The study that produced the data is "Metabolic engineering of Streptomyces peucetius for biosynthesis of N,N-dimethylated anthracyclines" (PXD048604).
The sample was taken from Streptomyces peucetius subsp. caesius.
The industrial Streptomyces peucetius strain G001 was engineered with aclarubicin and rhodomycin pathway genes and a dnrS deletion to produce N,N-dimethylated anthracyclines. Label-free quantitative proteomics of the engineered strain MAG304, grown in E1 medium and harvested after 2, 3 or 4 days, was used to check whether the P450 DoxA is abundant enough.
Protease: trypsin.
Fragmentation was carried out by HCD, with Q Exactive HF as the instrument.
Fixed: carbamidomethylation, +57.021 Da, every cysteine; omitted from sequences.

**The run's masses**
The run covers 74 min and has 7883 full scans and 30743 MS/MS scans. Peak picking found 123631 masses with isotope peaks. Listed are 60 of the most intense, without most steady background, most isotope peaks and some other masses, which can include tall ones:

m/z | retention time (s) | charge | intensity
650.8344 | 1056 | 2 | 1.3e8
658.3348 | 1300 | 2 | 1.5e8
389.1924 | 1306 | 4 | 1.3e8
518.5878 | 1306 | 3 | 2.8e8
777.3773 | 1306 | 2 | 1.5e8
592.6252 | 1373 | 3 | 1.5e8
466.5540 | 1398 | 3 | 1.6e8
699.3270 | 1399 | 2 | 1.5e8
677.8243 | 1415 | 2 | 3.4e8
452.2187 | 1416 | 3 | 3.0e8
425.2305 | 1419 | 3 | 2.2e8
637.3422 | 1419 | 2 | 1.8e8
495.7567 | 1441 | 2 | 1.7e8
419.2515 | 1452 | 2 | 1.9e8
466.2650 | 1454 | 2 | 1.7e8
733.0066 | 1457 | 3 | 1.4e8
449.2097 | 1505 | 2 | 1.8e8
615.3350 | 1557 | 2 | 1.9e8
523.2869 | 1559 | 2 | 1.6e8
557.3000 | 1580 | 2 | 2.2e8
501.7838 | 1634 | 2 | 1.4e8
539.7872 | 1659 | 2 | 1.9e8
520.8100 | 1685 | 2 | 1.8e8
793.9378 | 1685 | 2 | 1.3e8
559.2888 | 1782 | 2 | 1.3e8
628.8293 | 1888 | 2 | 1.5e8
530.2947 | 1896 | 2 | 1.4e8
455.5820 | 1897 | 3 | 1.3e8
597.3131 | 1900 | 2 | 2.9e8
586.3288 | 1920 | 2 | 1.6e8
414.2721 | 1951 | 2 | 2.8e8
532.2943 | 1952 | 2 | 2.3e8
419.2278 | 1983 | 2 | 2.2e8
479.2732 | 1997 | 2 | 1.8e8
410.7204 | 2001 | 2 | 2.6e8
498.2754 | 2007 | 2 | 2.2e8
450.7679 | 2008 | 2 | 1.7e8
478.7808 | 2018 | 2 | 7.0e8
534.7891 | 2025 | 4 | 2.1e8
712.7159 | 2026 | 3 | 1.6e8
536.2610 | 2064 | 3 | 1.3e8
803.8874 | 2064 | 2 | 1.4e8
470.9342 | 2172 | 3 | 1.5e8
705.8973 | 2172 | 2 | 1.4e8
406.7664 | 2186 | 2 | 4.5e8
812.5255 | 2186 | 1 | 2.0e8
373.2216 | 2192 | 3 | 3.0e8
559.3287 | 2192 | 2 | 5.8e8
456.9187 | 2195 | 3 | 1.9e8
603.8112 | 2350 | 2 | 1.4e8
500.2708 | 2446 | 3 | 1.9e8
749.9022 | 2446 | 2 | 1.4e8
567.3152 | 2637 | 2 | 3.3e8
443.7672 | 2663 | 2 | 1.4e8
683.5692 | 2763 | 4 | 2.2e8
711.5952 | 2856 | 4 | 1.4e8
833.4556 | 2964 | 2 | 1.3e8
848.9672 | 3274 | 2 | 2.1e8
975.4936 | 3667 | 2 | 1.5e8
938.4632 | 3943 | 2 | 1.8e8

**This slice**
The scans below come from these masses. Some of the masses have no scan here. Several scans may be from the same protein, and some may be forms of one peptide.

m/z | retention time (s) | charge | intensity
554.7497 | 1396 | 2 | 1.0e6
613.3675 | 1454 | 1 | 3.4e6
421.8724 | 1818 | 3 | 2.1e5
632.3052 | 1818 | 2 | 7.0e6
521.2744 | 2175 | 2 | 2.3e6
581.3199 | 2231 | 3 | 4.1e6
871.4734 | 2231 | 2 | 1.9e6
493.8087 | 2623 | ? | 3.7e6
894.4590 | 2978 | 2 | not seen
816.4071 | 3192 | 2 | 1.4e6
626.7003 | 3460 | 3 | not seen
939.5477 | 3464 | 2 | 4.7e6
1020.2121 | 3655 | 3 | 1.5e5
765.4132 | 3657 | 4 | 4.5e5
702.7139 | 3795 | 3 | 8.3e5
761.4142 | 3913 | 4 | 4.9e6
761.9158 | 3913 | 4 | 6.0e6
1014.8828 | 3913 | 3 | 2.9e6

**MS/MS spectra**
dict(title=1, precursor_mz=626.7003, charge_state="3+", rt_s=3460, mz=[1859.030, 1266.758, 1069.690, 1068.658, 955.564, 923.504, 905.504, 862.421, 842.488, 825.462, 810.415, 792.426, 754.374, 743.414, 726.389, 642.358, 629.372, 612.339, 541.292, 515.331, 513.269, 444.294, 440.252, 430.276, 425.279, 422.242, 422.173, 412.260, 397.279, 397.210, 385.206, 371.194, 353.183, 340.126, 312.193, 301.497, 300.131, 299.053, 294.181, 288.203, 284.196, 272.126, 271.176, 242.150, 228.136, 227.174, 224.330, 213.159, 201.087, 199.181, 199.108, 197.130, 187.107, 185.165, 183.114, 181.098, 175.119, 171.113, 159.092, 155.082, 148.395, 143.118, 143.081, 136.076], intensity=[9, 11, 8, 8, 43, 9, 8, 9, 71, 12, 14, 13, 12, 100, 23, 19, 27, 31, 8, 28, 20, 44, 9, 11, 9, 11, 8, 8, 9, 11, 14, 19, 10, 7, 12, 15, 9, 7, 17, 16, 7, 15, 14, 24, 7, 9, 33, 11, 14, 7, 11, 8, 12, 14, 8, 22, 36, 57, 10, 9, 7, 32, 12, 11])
Hits: {"VAAELGAPTILVNNAGVLR": 0.99}
Peak labels:
  143.08 internal-AA
  143.12 a2
  171.11 b2
  175.12 y1
  181.10 internal-PT-H2O
  185.17 internal-LV-CO
  199.11 internal-PT
  199.18 internal-IL-CO
  201.09 internal-AE
  213.16 internal-LV
  227.17 internal-IL
  228.14 internal-AGV
  242.15 b3
  271.18 y2-NH3
  272.13 internal-AAE
  288.20 y2
  294.18 internal-PTI-H2O
  300.13 internal-NNA
  312.19 internal-PTI
  353.18 b4-H2O
  371.19 b4
  385.21 internal-AAEL
  425.28 internal-PTIL
  444.29 y4
  515.33 y5
  541.29 b6
  612.34 b7
  629.37 y6
  726.39 y7-NH3
  743.41 y7
  792.43 b9-H2O
  825.46 y8-NH3
  842.49 y8
  905.50 b10-H2O
  923.50 b10
  955.56 y9
  1068.66 y10
  1266.76 y12

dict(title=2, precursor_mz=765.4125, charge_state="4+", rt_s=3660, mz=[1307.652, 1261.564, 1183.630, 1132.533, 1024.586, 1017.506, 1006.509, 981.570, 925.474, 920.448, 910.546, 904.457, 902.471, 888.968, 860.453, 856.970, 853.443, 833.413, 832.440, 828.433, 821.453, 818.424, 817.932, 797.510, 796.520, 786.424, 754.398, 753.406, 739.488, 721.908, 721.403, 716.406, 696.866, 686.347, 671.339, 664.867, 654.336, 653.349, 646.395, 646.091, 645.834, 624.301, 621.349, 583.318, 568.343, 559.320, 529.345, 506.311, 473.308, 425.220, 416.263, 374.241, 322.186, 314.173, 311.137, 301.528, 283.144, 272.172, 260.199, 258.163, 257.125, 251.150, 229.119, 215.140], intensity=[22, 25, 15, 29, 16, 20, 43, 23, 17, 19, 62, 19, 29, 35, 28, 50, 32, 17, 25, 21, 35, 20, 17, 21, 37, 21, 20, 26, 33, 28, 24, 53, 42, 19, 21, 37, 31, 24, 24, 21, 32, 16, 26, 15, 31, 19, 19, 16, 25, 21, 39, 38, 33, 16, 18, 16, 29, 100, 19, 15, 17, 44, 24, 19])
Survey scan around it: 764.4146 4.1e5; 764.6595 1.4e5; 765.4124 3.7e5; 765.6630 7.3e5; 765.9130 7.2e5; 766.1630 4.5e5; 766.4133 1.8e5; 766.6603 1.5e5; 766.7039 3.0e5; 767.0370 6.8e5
Hits: {"VVQQIVKDDGTVAAEISGVAGM(+15.99)LDLTTRR": 0.90}
Peak labels:
  568.34 b5
  583.32 b11-H2O 2+
  621.35 y12-CH4SO 2+
  646.40 y5
  653.35 y12 2+
  664.87 y13-CH4SO 2+
  696.87 y13 2+
  753.41 y14 2+
  817.93 y15 2+
  821.45 y16-CH4SO 2+
  853.44 y16 2+
  856.97 y17-CH4SO 2+
  888.97 y17 2+
  910.55 b8
  1183.63 b11

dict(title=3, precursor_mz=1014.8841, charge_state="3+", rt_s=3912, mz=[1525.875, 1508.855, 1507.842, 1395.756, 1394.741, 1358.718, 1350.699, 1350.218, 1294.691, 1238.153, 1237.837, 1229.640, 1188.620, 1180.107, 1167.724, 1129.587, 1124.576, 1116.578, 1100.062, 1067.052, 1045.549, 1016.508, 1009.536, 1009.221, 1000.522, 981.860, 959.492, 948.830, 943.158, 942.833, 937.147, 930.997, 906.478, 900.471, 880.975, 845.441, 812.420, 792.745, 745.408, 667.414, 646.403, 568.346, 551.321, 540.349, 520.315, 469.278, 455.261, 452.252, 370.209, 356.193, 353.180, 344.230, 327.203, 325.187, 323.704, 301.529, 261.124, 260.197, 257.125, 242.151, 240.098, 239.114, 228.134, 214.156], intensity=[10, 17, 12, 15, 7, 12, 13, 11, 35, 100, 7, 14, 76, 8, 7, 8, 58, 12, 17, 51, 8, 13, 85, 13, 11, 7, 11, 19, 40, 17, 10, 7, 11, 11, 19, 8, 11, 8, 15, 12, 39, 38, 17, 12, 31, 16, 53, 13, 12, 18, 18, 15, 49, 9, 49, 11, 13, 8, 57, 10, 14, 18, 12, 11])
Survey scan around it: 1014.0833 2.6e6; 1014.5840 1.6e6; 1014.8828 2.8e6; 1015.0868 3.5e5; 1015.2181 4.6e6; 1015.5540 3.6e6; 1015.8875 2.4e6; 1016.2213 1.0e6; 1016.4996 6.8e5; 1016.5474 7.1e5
Compared with scan 2, this peptide measures about 15.99 Da lighter. Shared peaks include that scan's b5 and y5. Moved by the same mass, divided by the ion's charge: scan 2's y14 2+ to 745.41, y16 2+ to 845.44, y17 2+ to 880.98.
Hits: {"VVQQIVKDDGTVAAEISGVAGMLDLTTRR": 0.90}
Peak labels:
  214.16 internal-QI-CO
  228.13 internal-VQ
  242.15 internal-QI
  257.13 internal-QQ
  323.70 y5 2+
  327.20 b3
  356.19 internal-VQQ
  370.21 internal-QQI
  455.26 b4
  469.28 internal-VQQI
  540.35 a5
  551.32 b5-NH3
  568.35 b5
  646.40 y5
  667.41 b6
  745.41 y14 2+
  845.44 y16 2+
  880.98 y17 2+
  948.83 y27 3+
  981.86 y28 3+
  1000.52 y20-H2O 2+
  1009.22 parent-NH3 3+
  1009.54 y20 2+
  1045.55 y9-NH3
  1067.05 y21 2+
  1116.58 y10-NH3
  1124.58 y22 2+
  1180.11 y23-NH3 2+
  1188.62 y23 2+
  1229.64 y24-NH3 2+
  1238.15 y24 2+
  1294.69 y25 2+
  1350.22 y26-NH3 2+
  1358.72 y26 2+

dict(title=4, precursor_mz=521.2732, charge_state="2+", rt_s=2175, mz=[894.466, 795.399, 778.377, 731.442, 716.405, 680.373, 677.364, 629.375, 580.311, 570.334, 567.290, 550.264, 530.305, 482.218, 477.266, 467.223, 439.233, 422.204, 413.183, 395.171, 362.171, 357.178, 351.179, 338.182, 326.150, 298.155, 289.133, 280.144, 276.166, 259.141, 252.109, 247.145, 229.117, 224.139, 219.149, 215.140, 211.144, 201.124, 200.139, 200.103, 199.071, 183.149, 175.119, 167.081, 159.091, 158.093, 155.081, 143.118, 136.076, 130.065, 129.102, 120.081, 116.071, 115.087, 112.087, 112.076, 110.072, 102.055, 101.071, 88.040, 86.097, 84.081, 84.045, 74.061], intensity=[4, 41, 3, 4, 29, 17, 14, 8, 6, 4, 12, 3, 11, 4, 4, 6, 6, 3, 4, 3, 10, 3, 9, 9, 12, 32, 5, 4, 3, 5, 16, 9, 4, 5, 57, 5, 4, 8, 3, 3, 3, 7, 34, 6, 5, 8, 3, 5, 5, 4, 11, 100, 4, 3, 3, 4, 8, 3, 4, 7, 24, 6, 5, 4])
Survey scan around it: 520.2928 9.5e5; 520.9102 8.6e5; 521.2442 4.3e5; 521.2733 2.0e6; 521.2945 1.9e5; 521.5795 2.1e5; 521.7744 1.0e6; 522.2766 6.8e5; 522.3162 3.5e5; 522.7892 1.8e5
Hits: {"FVDIQYTR": 0.99}
Peak labels:
  74.06 T immonium
  84.05 Q-NH3 immonium
  86.10 L/I immonium
  88.04 D immonium
  101.07 Q immonium
  112.09 R-NH3 immonium
  120.08 F immonium
  136.08 Y immonium
  158.09 y1-NH3
  175.12 y1
  201.12 internal-DI-CO
  219.15 a2
  229.12 internal-DI
  247.15 b2
  259.14 y2-NH3
  276.17 y2
  357.18 internal-DIQ
  362.17 b3
  422.20 y3-NH3
  439.23 y3
  550.26 y4-NH3
  567.29 y4
  680.37 y5
  778.38 y6-NH3
  795.40 y6
  894.47 y7

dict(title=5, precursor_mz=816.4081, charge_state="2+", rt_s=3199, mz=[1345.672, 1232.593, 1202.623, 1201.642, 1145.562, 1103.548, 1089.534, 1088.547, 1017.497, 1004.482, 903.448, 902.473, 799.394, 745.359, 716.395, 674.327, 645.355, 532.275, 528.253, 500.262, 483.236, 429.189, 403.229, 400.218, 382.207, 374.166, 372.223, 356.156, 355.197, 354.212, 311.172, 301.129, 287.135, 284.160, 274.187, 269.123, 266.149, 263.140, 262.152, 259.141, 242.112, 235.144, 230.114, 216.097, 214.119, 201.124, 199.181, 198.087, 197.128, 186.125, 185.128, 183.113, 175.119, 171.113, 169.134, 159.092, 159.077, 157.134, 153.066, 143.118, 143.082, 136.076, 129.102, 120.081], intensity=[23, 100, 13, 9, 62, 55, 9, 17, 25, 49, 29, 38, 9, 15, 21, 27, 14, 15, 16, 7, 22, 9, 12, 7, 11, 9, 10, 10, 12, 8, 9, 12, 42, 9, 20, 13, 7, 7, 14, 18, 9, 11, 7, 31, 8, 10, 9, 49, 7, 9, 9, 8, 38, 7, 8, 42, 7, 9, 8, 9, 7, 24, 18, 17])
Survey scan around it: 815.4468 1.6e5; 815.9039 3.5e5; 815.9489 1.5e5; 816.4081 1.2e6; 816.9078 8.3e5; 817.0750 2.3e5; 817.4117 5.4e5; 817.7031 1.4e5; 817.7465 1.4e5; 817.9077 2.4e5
Hits: {"GSAALSGADWALEEVR": 0.99}
Peak labels:
  143.08 internal-AA
  157.13 internal-AL-CO
  159.08 internal-SA
  159.09 W immonium
  175.12 y1
  183.11 internal-LS-H2O
  185.13 internal-AL
  198.09 b3-H2O
  201.12 internal-LS
  216.10 b3
  230.11 internal-SAA
  259.14 a4
  269.12 b4-H2O
  274.19 y2
  287.14 b4
  372.22 a5
  382.21 b5-H2O
  400.22 b5
  403.23 y3
  532.28 y4
  645.36 y5
  716.40 y6
  902.47 y7
  1017.50 y8
  1088.55 y9
  1145.56 y10
  1232.59 y11
  1345.67 y12

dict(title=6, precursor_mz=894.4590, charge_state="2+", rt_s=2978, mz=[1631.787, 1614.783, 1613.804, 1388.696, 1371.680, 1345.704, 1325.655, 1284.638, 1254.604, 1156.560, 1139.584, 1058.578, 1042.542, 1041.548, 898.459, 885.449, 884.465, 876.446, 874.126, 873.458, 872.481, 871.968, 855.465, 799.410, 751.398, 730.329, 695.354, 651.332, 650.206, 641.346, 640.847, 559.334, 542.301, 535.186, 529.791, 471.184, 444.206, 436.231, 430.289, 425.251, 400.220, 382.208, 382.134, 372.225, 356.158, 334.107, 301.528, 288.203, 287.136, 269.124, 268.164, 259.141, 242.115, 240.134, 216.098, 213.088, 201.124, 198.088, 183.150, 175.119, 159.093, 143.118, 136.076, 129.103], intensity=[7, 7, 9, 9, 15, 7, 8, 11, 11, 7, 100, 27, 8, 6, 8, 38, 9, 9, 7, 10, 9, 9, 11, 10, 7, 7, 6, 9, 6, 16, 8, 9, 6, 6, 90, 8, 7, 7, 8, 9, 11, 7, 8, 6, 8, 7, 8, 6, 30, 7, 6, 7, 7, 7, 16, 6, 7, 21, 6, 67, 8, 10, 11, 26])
Compared with scan 5, this peptide measures about 156.10 Da heavier. Recurring here: scan 5's b3, b4, b5 and y1. Moved by the same mass: that scan's y2 to 430.29 (y3 here), y3 to 559.33 (y4 here), y7 to 1058.58 (y8 here), y11 to 1388.70 (y12 here).
Hits: {"GSAALSGADWALEEVRR": 0.99}
Peak labels:
  159.09 W immonium
  175.12 y1
  198.09 b3-H2O
  201.12 internal-LS
  216.10 b3
  259.14 a4
  269.12 b4-H2O
  287.14 b4
  372.23 a5
  382.21 b5-H2O
  400.22 b5
  430.29 y3
  529.79 y8 2+
  542.30 y4-NH3
  559.33 y4
  651.33 y11 2+
  730.33 b9
  751.40 y13 2+
  855.47 y7-NH3
  885.45 parent-H2O 2+
  1041.55 y8-NH3
  1058.58 y8
  1284.64 y11-NH3
  1371.68 y12-NH3
  1388.70 y12
  1613.80 b16

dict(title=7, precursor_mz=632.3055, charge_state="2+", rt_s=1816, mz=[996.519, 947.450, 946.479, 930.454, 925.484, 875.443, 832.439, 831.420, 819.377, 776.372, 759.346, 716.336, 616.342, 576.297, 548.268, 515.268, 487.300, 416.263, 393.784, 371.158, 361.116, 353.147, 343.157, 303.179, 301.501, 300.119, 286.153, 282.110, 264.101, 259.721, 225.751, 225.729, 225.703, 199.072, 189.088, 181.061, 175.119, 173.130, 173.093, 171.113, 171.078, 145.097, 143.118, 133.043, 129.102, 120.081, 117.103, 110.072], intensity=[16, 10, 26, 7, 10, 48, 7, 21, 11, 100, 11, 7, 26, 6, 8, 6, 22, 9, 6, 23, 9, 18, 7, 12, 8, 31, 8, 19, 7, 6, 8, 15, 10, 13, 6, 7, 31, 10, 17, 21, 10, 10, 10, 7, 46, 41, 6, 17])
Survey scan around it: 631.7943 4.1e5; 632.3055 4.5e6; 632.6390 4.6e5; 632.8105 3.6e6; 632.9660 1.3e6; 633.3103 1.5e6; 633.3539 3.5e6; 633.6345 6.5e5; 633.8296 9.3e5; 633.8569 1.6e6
Hits: {"ESTAVCEALQR": 0.99}
Peak labels:
  133.04 C(cam) immonium
  143.12 internal-AV-CO
  145.10 internal-TA-CO
  171.11 internal-AV
  173.09 internal-TA
  175.12 y1
  189.09 a2
  199.07 b2-H2O
  286.15 y2-NH3
  300.12 b3-H2O
  303.18 y2
  361.12 internal-CEA
  371.16 b4-H2O
  416.26 y3
  487.30 y4
  616.34 y5
  759.35 y6-NH3
  776.37 y6
  875.44 y7
  946.48 y8

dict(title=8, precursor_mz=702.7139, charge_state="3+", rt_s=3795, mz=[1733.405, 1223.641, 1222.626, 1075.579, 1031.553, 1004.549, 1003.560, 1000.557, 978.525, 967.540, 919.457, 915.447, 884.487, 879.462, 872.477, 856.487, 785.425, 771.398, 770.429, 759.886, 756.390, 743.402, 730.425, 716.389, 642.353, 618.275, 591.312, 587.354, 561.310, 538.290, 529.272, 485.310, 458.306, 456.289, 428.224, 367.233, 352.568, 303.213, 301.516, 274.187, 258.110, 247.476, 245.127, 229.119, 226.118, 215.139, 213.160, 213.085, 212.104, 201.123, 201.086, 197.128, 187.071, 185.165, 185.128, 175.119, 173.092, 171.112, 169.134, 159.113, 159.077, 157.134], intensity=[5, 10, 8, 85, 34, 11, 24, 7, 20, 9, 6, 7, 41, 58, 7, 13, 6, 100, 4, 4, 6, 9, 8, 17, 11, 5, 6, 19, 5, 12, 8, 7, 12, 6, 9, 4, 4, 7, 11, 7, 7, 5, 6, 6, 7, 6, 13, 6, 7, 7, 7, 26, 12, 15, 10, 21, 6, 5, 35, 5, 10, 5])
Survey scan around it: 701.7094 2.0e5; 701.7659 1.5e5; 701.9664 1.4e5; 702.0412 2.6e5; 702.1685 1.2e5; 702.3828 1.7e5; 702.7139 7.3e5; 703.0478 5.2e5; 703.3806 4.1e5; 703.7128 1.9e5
Hits: {"VRGDTIEIFPVYEELAVR": 0.99}
Peak labels:
  157.13 internal-LA-CO
  169.13 internal-PV-CO
  171.11 internal-AV
  175.12 y1
  185.13 internal-LA
  197.13 internal-PV
  215.14 internal-TI
  245.13 internal-FP
  274.19 y2
  428.22 b4
  458.31 y4
  529.27 b5
  538.29 y9 2+
  587.35 y5
  618.28 internal-PVYEE
  642.35 b6
  716.39 y6
  743.40 a7
  771.40 b7
  856.49 a8
  879.46 y7
  884.49 b8
  978.53 y8
  1003.56 a9
  1031.55 b9
  1075.58 y9
  1222.63 y10

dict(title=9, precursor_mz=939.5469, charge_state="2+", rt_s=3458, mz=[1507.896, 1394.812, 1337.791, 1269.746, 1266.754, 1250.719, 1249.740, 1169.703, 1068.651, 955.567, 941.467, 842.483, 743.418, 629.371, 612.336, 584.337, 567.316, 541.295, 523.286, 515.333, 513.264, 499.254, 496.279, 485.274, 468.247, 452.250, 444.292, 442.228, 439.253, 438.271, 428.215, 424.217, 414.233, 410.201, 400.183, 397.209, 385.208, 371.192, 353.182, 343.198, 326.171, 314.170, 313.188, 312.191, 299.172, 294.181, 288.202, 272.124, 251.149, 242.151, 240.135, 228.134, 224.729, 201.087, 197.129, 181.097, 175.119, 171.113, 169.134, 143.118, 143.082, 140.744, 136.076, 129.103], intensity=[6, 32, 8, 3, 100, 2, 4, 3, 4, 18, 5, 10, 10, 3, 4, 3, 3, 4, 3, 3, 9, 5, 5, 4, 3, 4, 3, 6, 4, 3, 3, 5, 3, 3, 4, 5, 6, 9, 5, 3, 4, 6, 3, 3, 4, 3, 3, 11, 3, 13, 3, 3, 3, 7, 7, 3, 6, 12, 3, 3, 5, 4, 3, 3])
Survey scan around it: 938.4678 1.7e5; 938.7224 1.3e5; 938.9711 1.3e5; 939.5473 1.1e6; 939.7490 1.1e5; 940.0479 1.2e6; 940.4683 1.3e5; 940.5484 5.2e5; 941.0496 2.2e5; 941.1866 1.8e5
Same neutral mass as scan 1, in a different charge state and at about the same time. The peaks in common include that scan's y4, y5, y6, y7, y8, y9, y10 and y12.
Hits: {"VAAELGAPTILVNNAGVLR": 0.99}
Peak labels:
  143.08 internal-AA
  143.12 a2
  171.11 b2
  175.12 y1
  201.09 internal-AE
  228.13 internal-AGV
  242.15 b3
  272.12 internal-AAE
  288.20 y2
  294.18 internal-PTI-H2O
  312.19 internal-PTI
  314.17 internal-AEL
  343.20 a4
  353.18 b4-H2O
  371.19 b4
  385.21 internal-AAEL
  444.29 y4
  515.33 y5
  523.29 b6-H2O
  541.30 b6
  584.34 a7
  612.34 b7
  629.37 y6
  743.42 y7
  842.48 y8
  955.57 y9
  1068.65 y10
  1169.70 y11
  1266.75 y12
  1337.79 y13
  1394.81 y14
  1507.90 y15

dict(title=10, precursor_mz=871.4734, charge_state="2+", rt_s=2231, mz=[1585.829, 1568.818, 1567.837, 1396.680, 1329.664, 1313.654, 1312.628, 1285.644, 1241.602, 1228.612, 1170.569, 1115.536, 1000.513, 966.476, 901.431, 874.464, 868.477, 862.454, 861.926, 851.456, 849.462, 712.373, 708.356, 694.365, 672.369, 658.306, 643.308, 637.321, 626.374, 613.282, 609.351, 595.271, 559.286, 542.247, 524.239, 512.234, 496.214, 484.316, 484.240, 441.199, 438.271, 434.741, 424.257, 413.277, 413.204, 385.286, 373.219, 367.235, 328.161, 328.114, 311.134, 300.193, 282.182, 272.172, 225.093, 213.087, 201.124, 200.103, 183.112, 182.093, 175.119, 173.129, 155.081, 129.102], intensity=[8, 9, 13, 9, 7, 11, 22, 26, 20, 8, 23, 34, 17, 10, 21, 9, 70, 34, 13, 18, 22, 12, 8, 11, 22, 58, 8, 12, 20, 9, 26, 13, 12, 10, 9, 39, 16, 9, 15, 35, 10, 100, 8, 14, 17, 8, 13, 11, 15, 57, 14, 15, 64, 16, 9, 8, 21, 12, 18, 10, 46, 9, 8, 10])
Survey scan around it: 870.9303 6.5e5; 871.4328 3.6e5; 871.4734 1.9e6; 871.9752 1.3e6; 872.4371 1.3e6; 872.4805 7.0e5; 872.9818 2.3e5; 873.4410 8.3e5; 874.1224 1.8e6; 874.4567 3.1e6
Hits: {"VTVIAAGFDGGQPPTRR": 0.90}
Peak labels:
  173.13 a2
  175.12 y1
  183.11 b2-H2O
  200.10 internal-AAG
  201.12 b2
  282.18 b3-H2O
  300.19 b3
  413.28 b4
  434.74 y8 2+
  484.32 b5
  609.35 y5-NH3
  626.37 y5
  851.46 y8-NH3
  868.48 y8
  874.46 b9
  966.48 y9-NH3
  1170.57 y11-NH3
  1241.60 y12-NH3
  1329.66 y13
  1567.84 b16

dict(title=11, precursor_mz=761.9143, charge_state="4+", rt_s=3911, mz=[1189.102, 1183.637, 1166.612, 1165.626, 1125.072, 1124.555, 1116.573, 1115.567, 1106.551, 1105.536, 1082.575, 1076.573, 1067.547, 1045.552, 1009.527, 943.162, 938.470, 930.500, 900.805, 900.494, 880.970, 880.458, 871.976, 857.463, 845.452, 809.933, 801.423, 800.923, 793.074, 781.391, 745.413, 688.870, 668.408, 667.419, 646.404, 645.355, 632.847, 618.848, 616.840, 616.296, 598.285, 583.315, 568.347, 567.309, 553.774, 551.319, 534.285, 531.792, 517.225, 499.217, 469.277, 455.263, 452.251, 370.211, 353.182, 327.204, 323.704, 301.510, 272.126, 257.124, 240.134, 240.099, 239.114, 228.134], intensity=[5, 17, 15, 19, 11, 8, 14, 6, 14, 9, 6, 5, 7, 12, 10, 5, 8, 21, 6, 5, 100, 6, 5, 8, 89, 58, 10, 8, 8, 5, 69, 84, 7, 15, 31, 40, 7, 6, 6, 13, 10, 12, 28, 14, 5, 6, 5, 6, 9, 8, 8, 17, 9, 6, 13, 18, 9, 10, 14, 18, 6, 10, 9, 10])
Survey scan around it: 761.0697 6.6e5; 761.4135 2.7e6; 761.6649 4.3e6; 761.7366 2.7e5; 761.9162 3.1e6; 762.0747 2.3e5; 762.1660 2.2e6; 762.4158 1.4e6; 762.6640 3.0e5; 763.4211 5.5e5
Hits: {"VVQQIVKDDGTVAAEISGVAGMLDLTTRR with an M+2 precursor": 0.99}
Peak labels:
  228.13 internal-VQ
  257.12 internal-QQ
  272.13 internal-AAE
  323.70 y5 2+
  327.20 b3
  370.21 internal-QQI
  455.26 b4
  469.28 internal-VQQI
  531.79 y9 2+
  551.32 b5-NH3
  567.31 y10 2+
  568.35 b5
  583.32 b11-H2O 2+
  616.84 y11 2+
  632.85 b12-H2O 2+
  645.36 y12 2+
  646.40 y5
  667.42 b6
  688.87 y13 2+
  745.41 y14 2+
  800.92 y15-H2O 2+
  801.42 y15-NH3 2+
  809.93 y15 2+
  845.45 y16 2+
  871.98 y17-H2O 2+
  880.97 y17 2+
  930.50 y18 2+
  1009.53 y20 2+
  1045.55 y9-NH3
  1082.58 b10
  1115.57 y22-H2O 2+
  1116.57 y10-NH3
  1124.56 y22 2+
  1165.63 b11-H2O
  1166.61 b11-NH3
  1183.64 b11

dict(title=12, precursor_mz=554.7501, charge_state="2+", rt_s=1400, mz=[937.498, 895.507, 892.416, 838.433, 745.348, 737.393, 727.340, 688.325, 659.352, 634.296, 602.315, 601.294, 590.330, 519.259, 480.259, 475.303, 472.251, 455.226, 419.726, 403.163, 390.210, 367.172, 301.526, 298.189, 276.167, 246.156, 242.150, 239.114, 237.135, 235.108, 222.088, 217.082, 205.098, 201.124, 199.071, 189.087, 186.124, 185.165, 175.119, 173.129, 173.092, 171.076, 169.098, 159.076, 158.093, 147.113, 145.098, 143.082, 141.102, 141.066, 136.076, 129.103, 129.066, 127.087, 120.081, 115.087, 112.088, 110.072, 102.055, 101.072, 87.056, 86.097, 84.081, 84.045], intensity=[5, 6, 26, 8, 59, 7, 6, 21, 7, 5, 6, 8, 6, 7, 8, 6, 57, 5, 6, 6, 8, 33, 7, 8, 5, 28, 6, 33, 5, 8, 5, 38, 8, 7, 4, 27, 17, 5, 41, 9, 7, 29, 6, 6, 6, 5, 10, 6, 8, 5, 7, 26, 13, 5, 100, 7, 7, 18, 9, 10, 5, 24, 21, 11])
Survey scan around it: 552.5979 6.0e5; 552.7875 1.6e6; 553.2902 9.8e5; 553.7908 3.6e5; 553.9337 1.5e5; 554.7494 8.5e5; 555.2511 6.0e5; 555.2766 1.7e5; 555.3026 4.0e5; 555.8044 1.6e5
Hits: {"TDFGSEPEAR": 0.99}
Peak labels:
  84.05 E-H2O immonium
  102.06 E immonium
  112.09 R-NH3 immonium
  120.08 F immonium
  158.09 y1-NH3
  175.12 y1
  189.09 a2
  199.07 b2-H2O
  205.10 internal-FG
  217.08 b2
  246.16 y2
  403.16 b4-H2O
  455.23 y4-NH3
  472.25 y4
  601.29 y5
  688.33 y6
  727.34 y7-H2O
  745.35 y7
  892.42 y8

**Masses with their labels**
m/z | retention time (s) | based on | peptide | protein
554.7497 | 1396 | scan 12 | TDFGSEPEAR | Oxidoreductase (A0ABY6IA00)
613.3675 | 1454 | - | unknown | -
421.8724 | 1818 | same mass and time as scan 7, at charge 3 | ESTAVCEALQR | Oxidoreductase (A0ABY6IA00)
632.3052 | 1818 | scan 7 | ESTAVCEALQR | Oxidoreductase (A0ABY6IA00)
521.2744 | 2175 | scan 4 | FVDIQYTR | uvrB
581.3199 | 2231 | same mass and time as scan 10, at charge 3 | VTVIAAGFDGGQPPTRR | -
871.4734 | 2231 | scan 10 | VTVIAAGFDGGQPPTRR | -
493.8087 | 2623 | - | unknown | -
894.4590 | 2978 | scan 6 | GSAALSGADWALEEVRR | Oxidoreductase (A0ABY6IA00)
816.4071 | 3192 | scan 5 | GSAALSGADWALEEVR | Oxidoreductase (A0ABY6IA00)
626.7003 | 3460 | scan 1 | VAAELGAPTILVNNAGVLR | -
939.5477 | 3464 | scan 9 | VAAELGAPTILVNNAGVLR | -
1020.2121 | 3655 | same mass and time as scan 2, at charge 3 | VVQQIVKDDGTVAAEISGVAGM(+15.99)LDLTTRR | -
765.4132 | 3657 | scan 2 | VVQQIVKDDGTVAAEISGVAGM(+15.99)LDLTTRR | -
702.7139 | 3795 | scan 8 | VRGDTIEIFPVYEELAVR | uvrB
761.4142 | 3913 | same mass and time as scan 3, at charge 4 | VVQQIVKDDGTVAAEISGVAGMLDLTTRR | -
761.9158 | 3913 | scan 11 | VVQQIVKDDGTVAAEISGVAGMLDLTTRR with an M+2 precursor | -
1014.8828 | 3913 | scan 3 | VVQQIVKDDGTVAAEISGVAGMLDLTTRR | -

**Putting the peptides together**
- Scans 4 and 8: 2 peptides of UvrABC system protein B (uvrB, A0ABY6I3G2). These scans cover residues 185-192 and 204-221 of its 706 residues.
- Scans 5, 6, 7 and 12: 4 peptides of Oxidoreductase (OGH68_20110, A0ABY6IA00). These scans cover residues 58-74, 76-85 and 263-273 of its 276 residues.